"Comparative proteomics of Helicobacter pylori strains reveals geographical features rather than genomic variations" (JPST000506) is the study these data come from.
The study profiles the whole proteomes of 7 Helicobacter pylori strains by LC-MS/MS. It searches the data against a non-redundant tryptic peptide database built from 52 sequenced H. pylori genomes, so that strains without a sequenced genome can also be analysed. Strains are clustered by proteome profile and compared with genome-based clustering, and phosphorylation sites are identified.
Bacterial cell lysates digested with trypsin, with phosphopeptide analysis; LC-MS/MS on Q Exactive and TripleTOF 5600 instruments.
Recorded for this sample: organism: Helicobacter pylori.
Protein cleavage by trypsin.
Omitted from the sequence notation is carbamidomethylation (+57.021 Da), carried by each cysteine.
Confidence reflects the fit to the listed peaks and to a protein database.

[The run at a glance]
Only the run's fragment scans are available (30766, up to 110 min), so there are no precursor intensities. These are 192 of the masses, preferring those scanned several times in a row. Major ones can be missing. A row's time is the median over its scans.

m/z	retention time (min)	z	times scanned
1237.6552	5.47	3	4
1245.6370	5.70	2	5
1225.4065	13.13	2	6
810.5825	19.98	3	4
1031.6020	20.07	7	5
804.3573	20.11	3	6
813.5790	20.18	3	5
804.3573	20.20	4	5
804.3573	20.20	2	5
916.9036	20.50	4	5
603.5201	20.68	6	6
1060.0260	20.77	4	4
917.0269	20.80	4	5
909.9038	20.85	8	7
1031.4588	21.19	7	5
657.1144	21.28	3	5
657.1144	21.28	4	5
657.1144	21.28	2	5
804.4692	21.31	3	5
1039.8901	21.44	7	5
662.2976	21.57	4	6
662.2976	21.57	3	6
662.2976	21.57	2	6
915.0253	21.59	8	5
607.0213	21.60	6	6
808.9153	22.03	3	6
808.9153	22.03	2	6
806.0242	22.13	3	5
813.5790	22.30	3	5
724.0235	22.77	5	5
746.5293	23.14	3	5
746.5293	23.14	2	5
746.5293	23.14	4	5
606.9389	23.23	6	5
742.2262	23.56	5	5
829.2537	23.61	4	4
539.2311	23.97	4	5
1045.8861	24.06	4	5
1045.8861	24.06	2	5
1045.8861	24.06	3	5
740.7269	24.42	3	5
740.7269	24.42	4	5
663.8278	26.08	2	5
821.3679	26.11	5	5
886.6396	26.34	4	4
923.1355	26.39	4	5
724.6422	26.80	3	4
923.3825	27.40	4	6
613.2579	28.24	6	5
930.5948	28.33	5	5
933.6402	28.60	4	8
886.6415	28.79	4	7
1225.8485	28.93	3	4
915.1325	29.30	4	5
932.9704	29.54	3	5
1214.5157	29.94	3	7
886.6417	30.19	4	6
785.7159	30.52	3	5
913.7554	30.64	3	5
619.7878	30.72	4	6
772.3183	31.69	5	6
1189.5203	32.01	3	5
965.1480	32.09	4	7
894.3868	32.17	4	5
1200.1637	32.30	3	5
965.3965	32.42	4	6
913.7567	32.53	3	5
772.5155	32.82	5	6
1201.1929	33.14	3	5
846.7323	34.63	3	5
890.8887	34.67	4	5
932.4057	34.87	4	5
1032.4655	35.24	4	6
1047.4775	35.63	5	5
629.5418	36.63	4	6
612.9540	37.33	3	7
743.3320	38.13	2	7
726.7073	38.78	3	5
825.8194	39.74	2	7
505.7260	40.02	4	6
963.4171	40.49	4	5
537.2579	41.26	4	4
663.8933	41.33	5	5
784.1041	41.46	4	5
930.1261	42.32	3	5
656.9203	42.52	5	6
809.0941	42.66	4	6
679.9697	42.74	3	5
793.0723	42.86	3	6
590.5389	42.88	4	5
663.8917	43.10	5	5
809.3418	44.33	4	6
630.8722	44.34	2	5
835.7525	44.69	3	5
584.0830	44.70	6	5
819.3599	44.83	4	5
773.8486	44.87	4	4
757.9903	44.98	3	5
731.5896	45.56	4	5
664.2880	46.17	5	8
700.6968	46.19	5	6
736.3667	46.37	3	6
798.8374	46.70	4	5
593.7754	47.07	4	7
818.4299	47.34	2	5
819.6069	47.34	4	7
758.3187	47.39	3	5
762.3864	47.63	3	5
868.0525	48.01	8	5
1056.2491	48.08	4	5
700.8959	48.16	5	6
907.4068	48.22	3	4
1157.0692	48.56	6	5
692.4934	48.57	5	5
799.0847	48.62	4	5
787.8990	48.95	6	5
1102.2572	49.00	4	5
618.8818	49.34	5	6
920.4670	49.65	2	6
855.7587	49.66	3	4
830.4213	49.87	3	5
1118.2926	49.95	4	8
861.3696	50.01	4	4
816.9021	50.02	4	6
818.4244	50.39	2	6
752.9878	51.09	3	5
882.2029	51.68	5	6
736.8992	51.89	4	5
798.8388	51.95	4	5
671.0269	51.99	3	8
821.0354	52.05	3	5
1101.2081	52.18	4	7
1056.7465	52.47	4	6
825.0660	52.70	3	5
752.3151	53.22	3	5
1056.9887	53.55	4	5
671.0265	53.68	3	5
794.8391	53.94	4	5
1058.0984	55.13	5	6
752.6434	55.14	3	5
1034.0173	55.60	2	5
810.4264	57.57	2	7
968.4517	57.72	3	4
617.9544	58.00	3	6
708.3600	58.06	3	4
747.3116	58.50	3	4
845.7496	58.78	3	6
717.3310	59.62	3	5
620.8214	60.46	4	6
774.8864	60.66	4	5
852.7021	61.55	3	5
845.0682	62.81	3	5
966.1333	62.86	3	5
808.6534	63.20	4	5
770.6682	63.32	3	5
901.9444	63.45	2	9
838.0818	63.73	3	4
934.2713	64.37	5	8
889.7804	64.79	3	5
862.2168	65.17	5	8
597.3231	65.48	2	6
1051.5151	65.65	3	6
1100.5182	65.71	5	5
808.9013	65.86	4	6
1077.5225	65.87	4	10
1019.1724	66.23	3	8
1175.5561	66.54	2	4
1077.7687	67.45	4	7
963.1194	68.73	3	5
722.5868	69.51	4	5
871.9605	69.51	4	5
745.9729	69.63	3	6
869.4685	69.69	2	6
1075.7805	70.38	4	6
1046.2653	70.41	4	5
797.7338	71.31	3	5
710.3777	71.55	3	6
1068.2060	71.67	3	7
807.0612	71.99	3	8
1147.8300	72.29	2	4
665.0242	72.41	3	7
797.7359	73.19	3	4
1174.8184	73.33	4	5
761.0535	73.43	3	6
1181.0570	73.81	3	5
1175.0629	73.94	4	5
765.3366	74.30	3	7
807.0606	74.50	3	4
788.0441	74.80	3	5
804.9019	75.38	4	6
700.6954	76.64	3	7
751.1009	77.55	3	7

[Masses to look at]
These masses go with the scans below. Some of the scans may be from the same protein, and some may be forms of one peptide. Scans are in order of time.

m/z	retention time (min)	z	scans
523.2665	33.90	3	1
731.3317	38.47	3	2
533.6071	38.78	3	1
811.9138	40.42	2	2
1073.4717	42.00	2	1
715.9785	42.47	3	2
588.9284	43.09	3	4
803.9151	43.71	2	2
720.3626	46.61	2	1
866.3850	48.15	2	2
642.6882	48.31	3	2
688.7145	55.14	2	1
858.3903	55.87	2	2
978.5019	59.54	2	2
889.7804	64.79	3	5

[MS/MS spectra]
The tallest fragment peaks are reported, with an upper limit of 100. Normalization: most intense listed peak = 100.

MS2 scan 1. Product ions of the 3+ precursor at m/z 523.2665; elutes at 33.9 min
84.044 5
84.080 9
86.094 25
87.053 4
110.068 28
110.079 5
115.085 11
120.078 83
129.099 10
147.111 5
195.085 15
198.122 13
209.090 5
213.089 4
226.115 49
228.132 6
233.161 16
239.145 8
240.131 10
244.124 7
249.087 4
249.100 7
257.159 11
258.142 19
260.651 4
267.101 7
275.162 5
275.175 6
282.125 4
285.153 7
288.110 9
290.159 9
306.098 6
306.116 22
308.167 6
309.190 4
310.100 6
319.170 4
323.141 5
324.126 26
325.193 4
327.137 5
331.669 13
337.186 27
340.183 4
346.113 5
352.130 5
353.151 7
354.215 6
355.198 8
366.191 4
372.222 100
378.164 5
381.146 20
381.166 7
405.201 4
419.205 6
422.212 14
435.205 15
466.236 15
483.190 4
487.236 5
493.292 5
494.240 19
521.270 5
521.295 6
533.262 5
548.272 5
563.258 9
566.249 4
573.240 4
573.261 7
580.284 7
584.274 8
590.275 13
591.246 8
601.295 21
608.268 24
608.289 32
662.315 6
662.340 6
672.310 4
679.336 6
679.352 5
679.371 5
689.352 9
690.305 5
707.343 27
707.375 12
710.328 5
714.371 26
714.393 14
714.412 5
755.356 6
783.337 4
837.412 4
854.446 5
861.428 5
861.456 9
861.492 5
Peak assignments:
  147.11 y1 +K
  275.18 y2 +Q
  372.22 y3 +P
  601.30 y5 +ND
  714.37 y6 +I
  861.46 y7 +F
  324.13 b3 +GEH
  381.15 b4 +G
  494.24 b5 +L
  608.29 b6 +N
  707.34 b7 +V
  257.16 y2-H2O
  258.14 y2-NH3
  355.20 y3-NH3
  584.27 y5-NH3
  306.12 b3-H2O
  590.28 b6-H2O
  591.25 b6-NH3
  419.21 b8-NH3^2
  466.24 a5
  580.28 a6
  679.35 a7
  195.09 internal-HG
  198.12 internal-PQ-CO
  226.12 internal-PQ
  228.13 internal-LN
  285.15 internal-GLN
  422.21 internal-HGLN
  84.04 Imm-E-H2O
  84.08 Imm-K-NH3
  86.09 Imm-L/I
  120.08 Imm-F
Best match: GEHGLNVFINDPQK
P(correct): 0.99
Other possibilities: none
Source protein: Cytochrome C (CV728_08190, A0A518YH51)

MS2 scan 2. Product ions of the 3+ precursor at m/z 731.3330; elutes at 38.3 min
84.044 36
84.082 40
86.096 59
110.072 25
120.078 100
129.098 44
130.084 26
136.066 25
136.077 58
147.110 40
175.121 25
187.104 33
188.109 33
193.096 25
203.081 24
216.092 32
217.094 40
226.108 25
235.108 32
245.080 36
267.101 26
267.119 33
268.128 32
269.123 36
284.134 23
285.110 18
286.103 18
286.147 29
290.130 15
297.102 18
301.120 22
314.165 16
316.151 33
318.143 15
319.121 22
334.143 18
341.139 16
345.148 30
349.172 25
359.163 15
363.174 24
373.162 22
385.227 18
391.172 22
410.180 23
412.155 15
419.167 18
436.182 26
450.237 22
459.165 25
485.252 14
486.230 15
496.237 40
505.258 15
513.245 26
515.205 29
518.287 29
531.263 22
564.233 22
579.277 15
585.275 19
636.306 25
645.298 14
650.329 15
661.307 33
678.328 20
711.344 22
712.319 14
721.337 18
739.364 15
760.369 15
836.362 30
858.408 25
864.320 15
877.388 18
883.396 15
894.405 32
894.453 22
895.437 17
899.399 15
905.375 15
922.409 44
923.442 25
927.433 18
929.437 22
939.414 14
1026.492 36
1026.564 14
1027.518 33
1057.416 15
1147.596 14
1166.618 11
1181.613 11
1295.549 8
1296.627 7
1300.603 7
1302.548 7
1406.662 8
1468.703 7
Peak assignments:
  349.17 y3 +SDK
  496.24 y4 +F
  711.34 y6 +SQ
  858.41 y7 +F
  929.44 y8 +A
  1026.49 y9 +P
  922.41 b7
  130.08 y1-NH3
  899.40 y15-H2O^2
  905.38 b7-NH3
  84.04 Imm-E-H2O
  84.08 Imm-K-NH3
  120.08 Imm-F
  136.08 Imm-Y
Best match: FNDERPYPM(ox)PAFSQFSDK
P(correct): 0.90
Other possibilities: none
Source protein: Cytochrome C (CV728_08190, A0A518YH51)

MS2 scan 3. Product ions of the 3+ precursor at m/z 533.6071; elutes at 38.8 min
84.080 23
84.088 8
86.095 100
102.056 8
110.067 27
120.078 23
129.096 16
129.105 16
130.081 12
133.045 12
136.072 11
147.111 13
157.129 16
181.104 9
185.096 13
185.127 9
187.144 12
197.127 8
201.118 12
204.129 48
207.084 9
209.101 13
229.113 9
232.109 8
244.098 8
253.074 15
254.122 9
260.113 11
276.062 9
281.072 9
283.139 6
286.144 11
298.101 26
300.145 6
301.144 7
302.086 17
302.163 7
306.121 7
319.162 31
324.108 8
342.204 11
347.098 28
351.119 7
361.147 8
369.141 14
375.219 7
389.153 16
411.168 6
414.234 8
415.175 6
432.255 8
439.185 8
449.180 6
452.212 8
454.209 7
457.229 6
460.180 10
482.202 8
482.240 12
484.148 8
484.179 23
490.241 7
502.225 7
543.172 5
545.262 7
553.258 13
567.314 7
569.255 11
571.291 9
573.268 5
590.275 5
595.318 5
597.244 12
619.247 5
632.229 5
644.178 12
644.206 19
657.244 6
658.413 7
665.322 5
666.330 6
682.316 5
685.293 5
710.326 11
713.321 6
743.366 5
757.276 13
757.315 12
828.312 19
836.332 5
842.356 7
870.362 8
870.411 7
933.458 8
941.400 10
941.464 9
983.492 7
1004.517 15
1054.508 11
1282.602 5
Peak assignments:
  147.11 y1 +K
  319.16 y3 +DG
  658.41 y6 +LLI
  933.46 y8 +CD
  1004.52 y9 +A
  571.29 y10^2 +H
  743.37 y13^2 +AIC
  185.13 b2 +IA
  666.33 b6
  941.40 b8 +CD
  414.23 y4-H2O
  84.08 Imm-K-NH3
  86.10 Imm-L/I
Best match: IAICHACDLLIDGK
P(correct): 0.99
Other possibilities: none
Source protein: Aspartate ammonia-lyase (aspA, P56149)

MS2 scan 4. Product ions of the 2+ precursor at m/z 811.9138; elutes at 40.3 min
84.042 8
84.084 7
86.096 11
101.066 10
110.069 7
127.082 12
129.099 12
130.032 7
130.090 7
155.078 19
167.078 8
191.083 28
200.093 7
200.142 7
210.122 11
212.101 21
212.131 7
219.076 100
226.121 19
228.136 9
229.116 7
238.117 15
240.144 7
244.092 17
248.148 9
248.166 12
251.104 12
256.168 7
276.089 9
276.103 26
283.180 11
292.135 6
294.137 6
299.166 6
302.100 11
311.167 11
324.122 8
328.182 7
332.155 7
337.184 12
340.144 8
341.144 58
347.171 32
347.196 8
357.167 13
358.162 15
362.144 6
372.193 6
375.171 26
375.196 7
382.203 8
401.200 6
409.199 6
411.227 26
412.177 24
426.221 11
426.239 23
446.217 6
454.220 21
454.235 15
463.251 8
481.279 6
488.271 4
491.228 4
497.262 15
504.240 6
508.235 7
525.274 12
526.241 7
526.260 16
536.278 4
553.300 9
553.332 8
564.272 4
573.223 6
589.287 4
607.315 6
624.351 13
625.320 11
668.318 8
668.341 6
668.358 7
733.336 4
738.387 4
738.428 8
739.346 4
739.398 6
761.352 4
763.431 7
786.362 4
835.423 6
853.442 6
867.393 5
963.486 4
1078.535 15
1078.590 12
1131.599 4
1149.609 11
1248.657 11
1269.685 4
Peak assignments:
  411.23 y3 +YTK
  526.26 y4 +D
  625.32 y5 +V
  853.44 y7 +DI
  1078.54 y9 +PQ
  1248.66 y11 +VA
  738.39 y14^2 +AGV
  219.08 b2 +M(ox)A
  276.10 b3 +G
  375.17 b4 +V
  508.24 y4-H2O
  607.32 y5-H2O
  835.42 y7-H2O
  963.49 y8-H2O
  481.28 b6-CH4SO
  867.39 b9-H2O
  191.08 a2
  228.14 internal-AGV
  256.17 internal-GVV
  553.30 internal-PQDIV
  86.10 Imm-L/I
Best match: M(ox)AGVVAPQDIVDYTK
P(correct): 0.99
Other possibilities: none
Source protein: DUF1104 domain-containing protein (F7218_05370, A0A7K1P0Q4)

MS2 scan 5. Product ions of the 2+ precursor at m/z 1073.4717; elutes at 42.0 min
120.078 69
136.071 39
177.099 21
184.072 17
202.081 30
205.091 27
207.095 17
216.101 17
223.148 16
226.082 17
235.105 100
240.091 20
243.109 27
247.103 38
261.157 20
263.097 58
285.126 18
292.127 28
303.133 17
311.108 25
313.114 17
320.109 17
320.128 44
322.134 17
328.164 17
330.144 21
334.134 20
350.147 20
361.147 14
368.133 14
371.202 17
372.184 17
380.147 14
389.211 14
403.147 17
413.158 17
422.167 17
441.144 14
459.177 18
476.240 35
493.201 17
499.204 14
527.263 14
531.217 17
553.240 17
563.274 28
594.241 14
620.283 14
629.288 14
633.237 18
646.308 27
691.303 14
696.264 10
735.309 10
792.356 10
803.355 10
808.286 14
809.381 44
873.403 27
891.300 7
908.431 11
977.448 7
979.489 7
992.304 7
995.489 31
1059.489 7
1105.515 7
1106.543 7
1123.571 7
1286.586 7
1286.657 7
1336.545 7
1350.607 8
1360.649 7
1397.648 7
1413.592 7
Peak assignments:
  261.16 y2 +NK
  389.21 y3 +Q
  476.24 y4 +S
  563.27 y5 +S
  1059.49 y9
  1350.61 y11 +YQ
  320.13 b3 +DFG
  372.18 y3-NH3
  809.38 y7-CH4SO
  995.49 y9-CH4SO
  235.11 a2
  292.13 a3
  303.13 internal-SSQ
  330.14 internal-SNQ
  120.08 Imm-F
Best match: DFGFSNQYQSVYM(ox)SSQNK
P(correct): 0.90
Other possibilities: none
Source protein: TonB-dependent receptor family protein (F7218_04630, A0A7K1P0Z6)

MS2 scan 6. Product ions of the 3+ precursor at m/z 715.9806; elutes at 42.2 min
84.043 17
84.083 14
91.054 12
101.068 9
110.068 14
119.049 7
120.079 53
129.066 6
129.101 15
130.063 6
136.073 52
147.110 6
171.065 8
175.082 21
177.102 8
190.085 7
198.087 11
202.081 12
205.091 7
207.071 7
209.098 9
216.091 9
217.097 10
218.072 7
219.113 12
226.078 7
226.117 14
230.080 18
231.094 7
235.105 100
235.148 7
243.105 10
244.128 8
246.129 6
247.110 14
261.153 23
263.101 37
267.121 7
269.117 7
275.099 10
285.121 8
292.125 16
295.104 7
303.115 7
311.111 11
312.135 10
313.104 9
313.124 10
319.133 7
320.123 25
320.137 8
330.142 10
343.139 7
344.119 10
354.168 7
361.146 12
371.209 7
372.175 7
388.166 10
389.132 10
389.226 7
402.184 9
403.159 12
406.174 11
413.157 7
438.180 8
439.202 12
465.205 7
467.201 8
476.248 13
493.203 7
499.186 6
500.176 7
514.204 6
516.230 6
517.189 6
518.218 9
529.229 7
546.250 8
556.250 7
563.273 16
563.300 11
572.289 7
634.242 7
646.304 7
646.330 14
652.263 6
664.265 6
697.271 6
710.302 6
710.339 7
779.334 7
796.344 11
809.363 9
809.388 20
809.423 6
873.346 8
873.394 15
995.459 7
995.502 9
Same neutral mass as scan 5, at another charge and at about the same time. Shared peaks include that scan's b3, y2, y4 and y5.
Peak assignments:
  261.15 y2 +NK
  476.25 y4 +SQ
  563.27 y5 +S
  710.30 y6 +M(ox)
  873.39 y7 +Y
  263.10 b2 +DF
  320.12 b3 +G
  467.20 b4 +F
  129.10 y1-H2O
  244.13 y2-NH3
  546.25 y5-NH3
  235.11 a2
  292.13 a3
  330.14 internal-SNQ
  493.20 internal-SNQY
  84.04 Imm-Q-NH3
  120.08 Imm-F
Best match: DFGFSNQYQSVYM(ox)SSQNK
P(correct): 0.90
Other possibilities: none
Source protein: TonB-dependent receptor family protein (F7218_04630, A0A7K1P0Z6)

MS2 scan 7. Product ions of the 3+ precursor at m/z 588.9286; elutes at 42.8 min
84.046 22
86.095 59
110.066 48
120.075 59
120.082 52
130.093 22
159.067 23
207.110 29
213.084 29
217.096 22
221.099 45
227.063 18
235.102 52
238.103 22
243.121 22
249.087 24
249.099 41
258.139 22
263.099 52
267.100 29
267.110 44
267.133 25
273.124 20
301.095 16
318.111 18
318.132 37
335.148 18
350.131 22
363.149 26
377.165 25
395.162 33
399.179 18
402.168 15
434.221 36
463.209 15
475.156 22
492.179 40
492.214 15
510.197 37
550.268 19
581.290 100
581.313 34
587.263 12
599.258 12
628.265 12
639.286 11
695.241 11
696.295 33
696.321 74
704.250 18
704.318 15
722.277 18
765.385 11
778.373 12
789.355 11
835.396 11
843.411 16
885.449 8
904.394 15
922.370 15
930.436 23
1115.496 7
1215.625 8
Peak assignments:
  335.15 y2 +CR
  434.22 y3 +V
  581.29 y4 +F
  696.32 y5 +D
  267.11 b2 +EH
  510.20 b4 +QD
  722.28 b6 +PD
  249.10 b2-H2O
  84.05 Imm-E-H2O
  86.10 Imm-L/I
  120.08 Imm-F
Best match: EHQDPDLSFDFVCR
P(correct): 0.99
Other possibilities: none
Source protein: Fumarate reductase iron-sulfur subunit (frdB, A0A0B2EXE0)

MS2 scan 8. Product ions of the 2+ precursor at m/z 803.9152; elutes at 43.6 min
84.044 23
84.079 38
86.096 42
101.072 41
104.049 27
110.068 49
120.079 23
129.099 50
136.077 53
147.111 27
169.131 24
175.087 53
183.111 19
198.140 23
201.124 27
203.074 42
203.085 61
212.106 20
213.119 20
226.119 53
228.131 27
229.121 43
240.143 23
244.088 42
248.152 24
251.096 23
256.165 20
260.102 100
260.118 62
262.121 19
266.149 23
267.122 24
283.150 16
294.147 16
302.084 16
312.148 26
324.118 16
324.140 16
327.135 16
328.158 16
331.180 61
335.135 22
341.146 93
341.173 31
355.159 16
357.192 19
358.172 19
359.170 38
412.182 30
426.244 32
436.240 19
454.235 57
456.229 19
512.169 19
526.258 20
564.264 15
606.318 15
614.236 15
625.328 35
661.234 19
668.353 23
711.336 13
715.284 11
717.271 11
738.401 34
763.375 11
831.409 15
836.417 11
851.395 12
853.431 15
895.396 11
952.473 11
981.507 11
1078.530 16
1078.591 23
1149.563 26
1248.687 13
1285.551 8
Compared with scan 4, this peptide measures about 16.00 Da lighter. Shared peaks include scan 4's y4, y5, y7 and y9. Moved by the same mass: that scan's b2 to 203.09, b3 to 260.10, b4 to 359.17.
Peak assignments:
  147.11 y1 +K
  526.26 y4 +DYT
  625.33 y5 +V
  738.40 y6 +I
  853.43 y7 +D
  981.51 y8 +Q
  1078.53 y9 +P
  1149.56 y10 +A
  203.09 b2 +MA
  260.10 b3 +G
  359.17 b4 +V
  836.42 y7-NH3
  851.40 b9-H2O
  175.09 a2
  331.18 a4
  256.17 internal-GVV
  341.15 internal-PQD
  412.18 internal-APQD
  84.04 Imm-Q-NH3
  86.10 Imm-L/I
  101.07 Imm-Q
  136.08 Imm-Y
Best match: MAGVVAPQDIVDYTK
P(correct): 0.99
Other possibilities: none
Source protein: DUF1104 domain-containing protein (F7218_05370, A0A7K1P0Q4)

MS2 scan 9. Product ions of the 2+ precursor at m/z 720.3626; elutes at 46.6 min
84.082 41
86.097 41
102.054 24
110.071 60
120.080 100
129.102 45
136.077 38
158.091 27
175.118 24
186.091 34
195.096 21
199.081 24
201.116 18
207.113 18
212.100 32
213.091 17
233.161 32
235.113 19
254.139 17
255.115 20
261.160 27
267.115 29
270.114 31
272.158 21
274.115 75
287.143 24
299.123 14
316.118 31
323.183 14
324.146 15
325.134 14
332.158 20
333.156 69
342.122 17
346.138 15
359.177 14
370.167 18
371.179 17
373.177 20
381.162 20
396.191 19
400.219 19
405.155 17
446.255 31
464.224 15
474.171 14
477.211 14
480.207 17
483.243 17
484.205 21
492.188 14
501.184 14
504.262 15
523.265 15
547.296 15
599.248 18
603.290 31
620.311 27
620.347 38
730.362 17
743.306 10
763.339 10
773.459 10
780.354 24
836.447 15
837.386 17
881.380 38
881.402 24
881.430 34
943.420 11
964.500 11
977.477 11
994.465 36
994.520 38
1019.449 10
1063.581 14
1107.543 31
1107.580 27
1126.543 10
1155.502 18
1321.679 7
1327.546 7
Peak assignments:
  175.12 y1 +R
  523.27 y4 +FSN
  620.31 y5 +P
  780.35 y6 +C
  881.40 y7 +T
  994.47 y8 +I
  1107.58 y9 +L
  186.09 b2 +NA
  333.16 b3 +F
  359.18 y3-NH3
  603.29 y5-NH3
  158.09 a2
  86.10 Imm-L/I
  120.08 Imm-F
Best match: NAFLITCPFSNR
P(correct): 0.99
Other possibilities: none
Source protein: Adenosine deaminase (HP_0267, O25046)

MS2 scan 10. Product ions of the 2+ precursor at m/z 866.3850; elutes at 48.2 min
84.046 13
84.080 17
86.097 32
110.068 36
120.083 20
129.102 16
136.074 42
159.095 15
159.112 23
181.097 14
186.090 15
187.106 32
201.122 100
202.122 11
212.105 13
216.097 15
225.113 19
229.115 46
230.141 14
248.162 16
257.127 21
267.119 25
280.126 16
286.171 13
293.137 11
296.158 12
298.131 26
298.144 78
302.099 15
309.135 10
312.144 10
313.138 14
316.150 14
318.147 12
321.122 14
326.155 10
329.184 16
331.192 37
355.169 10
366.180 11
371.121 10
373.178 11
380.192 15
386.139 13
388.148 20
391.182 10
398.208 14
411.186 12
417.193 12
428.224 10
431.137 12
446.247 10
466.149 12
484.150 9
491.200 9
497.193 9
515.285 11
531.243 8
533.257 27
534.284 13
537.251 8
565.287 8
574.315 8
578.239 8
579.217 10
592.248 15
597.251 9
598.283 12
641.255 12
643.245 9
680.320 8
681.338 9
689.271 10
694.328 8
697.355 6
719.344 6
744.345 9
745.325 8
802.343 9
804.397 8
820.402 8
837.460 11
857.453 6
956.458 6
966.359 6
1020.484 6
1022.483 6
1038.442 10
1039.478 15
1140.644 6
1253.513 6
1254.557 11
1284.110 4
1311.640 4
Peak assignments:
  248.16 y2 +TK
  597.25 y5 +SDM(ox)
  229.12 b2 +DL
  316.15 b3 +S
  802.34 b8
  129.10 y1-H2O
  533.26 y5-CH4SO
  680.32 y6-CH4SO
  1038.44 y9-CH4SO
  298.14 b3-H2O
  201.12 a2
  84.08 Imm-K-NH3
  86.10 Imm-L/I
  120.08 Imm-F
  159.10 Imm-W
Best match: DLSVNTGDWFSDM(ox)TK
P(correct): 0.90
Other possibilities: none
Source protein: Fumarate reductase iron-sulfur subunit (frdB, A0A0B2EXE0)

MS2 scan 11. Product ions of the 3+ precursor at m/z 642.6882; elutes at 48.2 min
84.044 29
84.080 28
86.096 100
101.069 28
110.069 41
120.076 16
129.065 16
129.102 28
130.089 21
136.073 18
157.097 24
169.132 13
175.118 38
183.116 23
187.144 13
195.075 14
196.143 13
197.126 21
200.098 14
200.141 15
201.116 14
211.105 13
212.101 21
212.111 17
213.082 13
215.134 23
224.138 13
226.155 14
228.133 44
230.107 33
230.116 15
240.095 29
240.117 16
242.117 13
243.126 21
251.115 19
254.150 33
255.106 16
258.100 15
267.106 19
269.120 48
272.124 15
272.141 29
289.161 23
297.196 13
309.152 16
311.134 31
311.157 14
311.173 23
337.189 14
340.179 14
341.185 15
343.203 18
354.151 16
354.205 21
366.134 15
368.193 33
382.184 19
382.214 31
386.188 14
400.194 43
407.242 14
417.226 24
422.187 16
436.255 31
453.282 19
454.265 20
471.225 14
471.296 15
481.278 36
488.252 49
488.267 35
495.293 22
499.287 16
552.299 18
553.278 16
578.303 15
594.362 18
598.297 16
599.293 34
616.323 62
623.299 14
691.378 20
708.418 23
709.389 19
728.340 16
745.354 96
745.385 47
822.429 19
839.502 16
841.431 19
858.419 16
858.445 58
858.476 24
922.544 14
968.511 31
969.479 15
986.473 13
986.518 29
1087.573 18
Peak assignments:
  175.12 y1 +R
  289.16 y2 +N
  417.23 y3 +Q
  488.25 y4 +A
  616.32 y5 +Q
  745.35 y6 +E
  858.45 y7 +L
  986.52 y8 +Q
  157.10 b2 +VG
  228.13 b3 +A
  499.29 b6 +GTI
  839.50 b9 +LNL
  400.19 y3-NH3
  471.23 y4-NH3
  599.29 y5-NH3
  728.34 y6-NH3
  841.43 y7-NH3
  969.48 y8-NH3
  368.19 b5-H2O
  481.28 b6-H2O
  594.36 b7-H2O
  708.42 b8-H2O
  709.39 b8-NH3
  922.54 b10-H2O
  129.10 a2
  200.14 a3
  471.30 a6
  84.04 Imm-E-H2O
  86.10 Imm-L/I
  101.07 Imm-Q
Best match: VGAGTILNLTQLEQAQNR
P(correct): 0.99
Other possibilities: none
Source protein: 2-dehydro-3-deoxy-phosphogluconate aldolase (B0X64_02050, A0A2A6YNB6)

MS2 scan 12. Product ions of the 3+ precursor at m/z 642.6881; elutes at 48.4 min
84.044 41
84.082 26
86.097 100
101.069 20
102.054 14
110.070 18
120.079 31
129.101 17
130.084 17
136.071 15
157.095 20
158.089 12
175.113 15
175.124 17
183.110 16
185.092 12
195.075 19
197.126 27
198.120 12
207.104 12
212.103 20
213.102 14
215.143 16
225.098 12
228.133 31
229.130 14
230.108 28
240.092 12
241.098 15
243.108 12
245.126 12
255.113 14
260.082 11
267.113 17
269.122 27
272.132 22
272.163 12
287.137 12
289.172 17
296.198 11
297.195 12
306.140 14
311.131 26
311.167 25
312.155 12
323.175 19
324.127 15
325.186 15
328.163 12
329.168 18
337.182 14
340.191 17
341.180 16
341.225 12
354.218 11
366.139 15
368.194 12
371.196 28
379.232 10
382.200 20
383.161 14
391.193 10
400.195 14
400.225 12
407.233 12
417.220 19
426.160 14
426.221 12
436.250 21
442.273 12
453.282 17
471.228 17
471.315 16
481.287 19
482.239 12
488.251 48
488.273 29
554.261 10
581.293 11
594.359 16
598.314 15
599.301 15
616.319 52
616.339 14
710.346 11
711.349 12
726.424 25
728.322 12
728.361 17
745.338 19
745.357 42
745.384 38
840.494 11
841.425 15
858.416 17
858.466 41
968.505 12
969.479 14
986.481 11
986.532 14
Same precursor as scan 11 and at about the same time. Recurring here: that scan's b2, b3, y3, y4, y5 and y6.
Peak assignments:
  417.22 y3 +QNR
  488.25 y4 +A
  616.32 y5 +Q
  745.36 y6 +E
  157.10 b2 +VG
  228.13 b3 +A
  726.42 b8
  272.13 y2-NH3
  400.20 y3-NH3
  471.23 y4-NH3
  599.30 y5-NH3
  728.32 y6-NH3
  841.43 y7-NH3
  968.51 y8-H2O
  969.48 y8-NH3
  368.19 b5-H2O
  594.36 b7-H2O
  129.10 a2
  328.16 internal-QAQ
  84.04 Imm-E-H2O
  86.10 Imm-L/I
  102.05 Imm-E
Best match: VGAGTILNLTQLEQAQNR
P(correct): 0.90
Other possibilities: none
Source protein: 2-dehydro-3-deoxy-phosphogluconate aldolase (B0X64_02050, A0A2A6YNB6)

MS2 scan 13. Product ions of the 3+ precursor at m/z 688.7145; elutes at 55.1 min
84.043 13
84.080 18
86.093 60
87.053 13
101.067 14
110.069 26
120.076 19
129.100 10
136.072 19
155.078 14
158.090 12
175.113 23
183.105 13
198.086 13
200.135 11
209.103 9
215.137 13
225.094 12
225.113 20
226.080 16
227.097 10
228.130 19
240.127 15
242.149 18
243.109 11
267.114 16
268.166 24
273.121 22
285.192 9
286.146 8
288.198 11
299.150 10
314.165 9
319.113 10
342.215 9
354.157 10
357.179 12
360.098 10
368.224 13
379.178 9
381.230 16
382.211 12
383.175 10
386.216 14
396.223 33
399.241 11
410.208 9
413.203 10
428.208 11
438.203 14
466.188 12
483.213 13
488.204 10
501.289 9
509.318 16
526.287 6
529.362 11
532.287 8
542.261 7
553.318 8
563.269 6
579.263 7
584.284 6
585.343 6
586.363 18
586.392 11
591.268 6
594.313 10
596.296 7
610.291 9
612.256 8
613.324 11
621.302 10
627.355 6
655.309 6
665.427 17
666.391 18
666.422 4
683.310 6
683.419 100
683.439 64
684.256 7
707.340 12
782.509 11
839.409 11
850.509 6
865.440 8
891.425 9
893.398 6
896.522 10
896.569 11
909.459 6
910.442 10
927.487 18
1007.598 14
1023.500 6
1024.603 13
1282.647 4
Peak assignments:
  288.20 y2 +IR
  586.36 y5 +GLQ
  683.42 y6 +P
  342.22 y6^2
  896.52 y8 +NV
  1024.60 y9 +Q
  273.12 b3 +TGN
  613.32 b6 +LNI
  1282.65 b12
  158.09 y1-NH3
  399.24 y3-NH3
  666.39 y6-NH3
  483.21 b5-NH3
  596.30 b6-NH3
  909.46 b9-H2O
  910.44 b9-NH3
  1023.50 b10-NH3
  268.17 internal-PGL
  357.18 internal-NIE
  396.22 internal-PGLQ
Best match: TGNLNIENALQNVPGLQIR
P(correct): 0.55
Other possibilities: TGNLNIENALQNVPGIQIR (prob. 0.35)
Source protein: TonB-dependent receptor family protein (F7218_04630, A0A7K1P0Z6)

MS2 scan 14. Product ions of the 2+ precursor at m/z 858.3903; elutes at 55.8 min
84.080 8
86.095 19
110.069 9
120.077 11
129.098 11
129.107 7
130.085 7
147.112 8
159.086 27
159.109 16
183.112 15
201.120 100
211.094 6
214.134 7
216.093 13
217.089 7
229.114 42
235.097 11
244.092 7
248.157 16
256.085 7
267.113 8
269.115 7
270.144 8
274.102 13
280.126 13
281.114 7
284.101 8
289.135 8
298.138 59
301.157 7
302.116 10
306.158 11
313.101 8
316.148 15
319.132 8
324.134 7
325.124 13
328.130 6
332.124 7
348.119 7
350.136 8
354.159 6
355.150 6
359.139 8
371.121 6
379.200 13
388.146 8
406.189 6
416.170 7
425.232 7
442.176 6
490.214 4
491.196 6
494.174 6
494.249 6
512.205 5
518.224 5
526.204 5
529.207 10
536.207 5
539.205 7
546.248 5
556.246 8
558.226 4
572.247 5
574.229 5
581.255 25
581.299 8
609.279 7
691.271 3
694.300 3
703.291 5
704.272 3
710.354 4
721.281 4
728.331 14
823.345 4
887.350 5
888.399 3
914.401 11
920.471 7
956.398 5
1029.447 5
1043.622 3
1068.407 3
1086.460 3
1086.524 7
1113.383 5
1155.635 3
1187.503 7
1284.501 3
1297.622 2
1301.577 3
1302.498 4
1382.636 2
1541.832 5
Against scan 10, this peptide measures about 15.99 Da lighter. Recurring here: scan 10's b2, b3 and y2. Moved by the same mass: scan 10's y5 to 581.26.
Peak assignments:
  147.11 y1 +K
  248.16 y2 +T
  379.20 y3 +M
  581.26 y5 +SD
  728.33 y6 +F
  914.40 y7 +W
  1029.45 y8 +D
  1086.46 y9 +G
  1187.50 y10 +T
  229.11 b2 +DL
  316.15 b3 +S
  130.09 y1-NH3
  1284.50 y11-NH3
  298.14 b3-H2O
  201.12 a2
  274.10 internal-TGD
  332.12 internal-FSD-H2O
  348.12 internal-DMT
  350.14 internal-FSD
  388.15 internal-NTGD
  536.21 internal-DWFS
  84.08 Imm-K-NH3
  86.10 Imm-L/I
Best match: DLSVNTGDWFSDMTK
P(correct): 0.99
Other possibilities: none
Source protein: Fumarate reductase iron-sulfur subunit (frdB, A0A0B2EXE0)

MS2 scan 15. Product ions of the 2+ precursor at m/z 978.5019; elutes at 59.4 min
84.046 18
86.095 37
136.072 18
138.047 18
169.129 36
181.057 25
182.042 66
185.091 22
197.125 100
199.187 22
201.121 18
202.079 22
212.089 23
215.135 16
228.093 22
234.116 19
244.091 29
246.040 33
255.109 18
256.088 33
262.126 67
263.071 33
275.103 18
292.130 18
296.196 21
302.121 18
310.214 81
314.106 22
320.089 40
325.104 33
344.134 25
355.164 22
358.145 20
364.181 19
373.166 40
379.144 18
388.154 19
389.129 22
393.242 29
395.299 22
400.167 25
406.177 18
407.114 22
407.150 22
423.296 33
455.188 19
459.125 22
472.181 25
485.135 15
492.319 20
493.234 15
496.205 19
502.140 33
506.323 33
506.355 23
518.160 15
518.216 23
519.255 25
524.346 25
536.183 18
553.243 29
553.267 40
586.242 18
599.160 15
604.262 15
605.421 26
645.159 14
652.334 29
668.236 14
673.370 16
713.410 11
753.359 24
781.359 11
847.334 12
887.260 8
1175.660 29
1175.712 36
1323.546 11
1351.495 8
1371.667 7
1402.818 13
Peak assignments:
  553.27 y4
  652.33 y5 +V
  1175.66 y10
  1402.82 y12 +NI
  263.07 b2 +DM(ox)
  320.09 b3 +G
  668.24 b6 +SFN
  373.17 y3-NH3
  536.18 b5-H2O
  84.05 Imm-Q-NH3
  86.10 Imm-L/I
Best match: DM(ox)GSFNIPVIITVYQDK
P(correct): 0.90
Other possibilities: none
Source protein: Large ribosomal subunit protein uL11 (rplK, P66052)

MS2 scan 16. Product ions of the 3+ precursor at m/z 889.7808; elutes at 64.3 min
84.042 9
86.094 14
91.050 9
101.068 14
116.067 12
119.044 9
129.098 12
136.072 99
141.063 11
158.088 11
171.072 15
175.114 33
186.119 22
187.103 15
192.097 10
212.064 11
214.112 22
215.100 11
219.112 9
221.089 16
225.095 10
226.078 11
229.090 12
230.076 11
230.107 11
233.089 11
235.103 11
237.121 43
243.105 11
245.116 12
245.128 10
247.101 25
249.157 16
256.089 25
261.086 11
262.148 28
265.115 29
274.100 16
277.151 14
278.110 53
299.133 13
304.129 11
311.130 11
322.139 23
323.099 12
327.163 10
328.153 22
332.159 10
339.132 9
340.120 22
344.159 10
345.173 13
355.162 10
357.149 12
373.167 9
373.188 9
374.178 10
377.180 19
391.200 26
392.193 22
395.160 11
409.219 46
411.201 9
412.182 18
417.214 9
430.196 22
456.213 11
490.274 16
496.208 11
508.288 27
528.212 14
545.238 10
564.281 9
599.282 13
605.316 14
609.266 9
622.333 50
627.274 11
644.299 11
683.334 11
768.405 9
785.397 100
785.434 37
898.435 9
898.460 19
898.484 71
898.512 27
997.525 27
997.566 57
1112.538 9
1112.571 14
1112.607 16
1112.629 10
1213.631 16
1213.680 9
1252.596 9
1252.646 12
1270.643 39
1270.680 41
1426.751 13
Peak assignments:
  262.15 y2 +SR
  409.22 y3 +F
  508.29 y4 +V
  622.33 y5 +N
  785.40 y6 +Y
  898.48 y7 +L
  997.57 y8 +V
  1112.57 y9 +D
  1213.63 y10 +T
  1270.64 y11 +G
  1426.75 y13 +GV
  545.24 b5
  644.30 b6 +V
  245.13 y2-NH3
  392.19 y3-NH3
  490.27 y4-H2O
  605.32 y5-NH3
  1252.65 y11-H2O
  299.13 b3-H2O
  528.21 b5-NH3
  627.27 b6-NH3
  304.13 internal-TYG-H2O
  322.14 internal-TYG
  344.16 internal-TQN
  391.20 internal-LYN
  86.09 Imm-L/I
Best match: STQNNVGLYTYGVGTDVLYNVFSR
P(correct): 0.75
Other possibilities: none

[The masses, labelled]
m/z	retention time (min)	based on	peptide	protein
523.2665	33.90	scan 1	GEHGLNVFINDPQK	Cytochrome C (A0A518YH51)
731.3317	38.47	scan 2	FNDERPYPM(ox)PAFSQFSDK	Cytochrome C (A0A518YH51)
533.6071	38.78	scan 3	IAICHACDLLIDGK	aspA
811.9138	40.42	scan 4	M(ox)AGVVAPQDIVDYTK	DUF1104 domain-containing protein (A0A7K1P0Q4)
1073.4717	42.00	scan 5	DFGFSNQYQSVYM(ox)SSQNK	TonB-dependent receptor family protein (A0A7K1P0Z6)
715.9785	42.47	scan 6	DFGFSNQYQSVYM(ox)SSQNK	TonB-dependent receptor family protein (A0A7K1P0Z6)
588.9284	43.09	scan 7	EHQDPDLSFDFVCR	frdB
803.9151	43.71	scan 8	MAGVVAPQDIVDYTK	DUF1104 domain-containing protein (A0A7K1P0Q4)
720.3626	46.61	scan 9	NAFLITCPFSNR	HP_0267
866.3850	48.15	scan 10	DLSVNTGDWFSDM(ox)TK	frdB
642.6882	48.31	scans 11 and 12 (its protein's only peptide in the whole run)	VGAGTILNLTQLEQAQNR	2-dehydro-3-deoxy-phosphogluconate aldolase (A0A2A6YNB6) (rests on one peptide)
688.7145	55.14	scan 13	TGNLNIENALQNVPGLQIR (I or L uncertain)	TonB-dependent receptor family protein (A0A7K1P0Z6)
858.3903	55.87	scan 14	DLSVNTGDWFSDMTK	frdB
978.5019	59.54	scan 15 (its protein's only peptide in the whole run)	DM(ox)GSFNIPVIITVYQDK	rplK (rests on one peptide)
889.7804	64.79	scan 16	STQNNVGLYTYGVGTDVLYNVFSR (uncertain)	-

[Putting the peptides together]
- Scans 1 and 2: 2 peptides of Cytochrome C (CV728_08190, A0A518YH51). These scans cover residues 124-141 and 207-220 of its 285 residues.
- Scans 5, 6 and 13: 2 peptides of TonB-dependent receptor family protein (F7218_04630, A0A7K1P0Z6). These scans cover residues 77-95 and 351-368 of its 790 residues.
- Scans 7, 10 and 14: 2 peptides of Fumarate reductase iron-sulfur subunit (frdB, A0A0B2EXE0). These scans cover residues 48-61 and 105-119 of its 245 residues.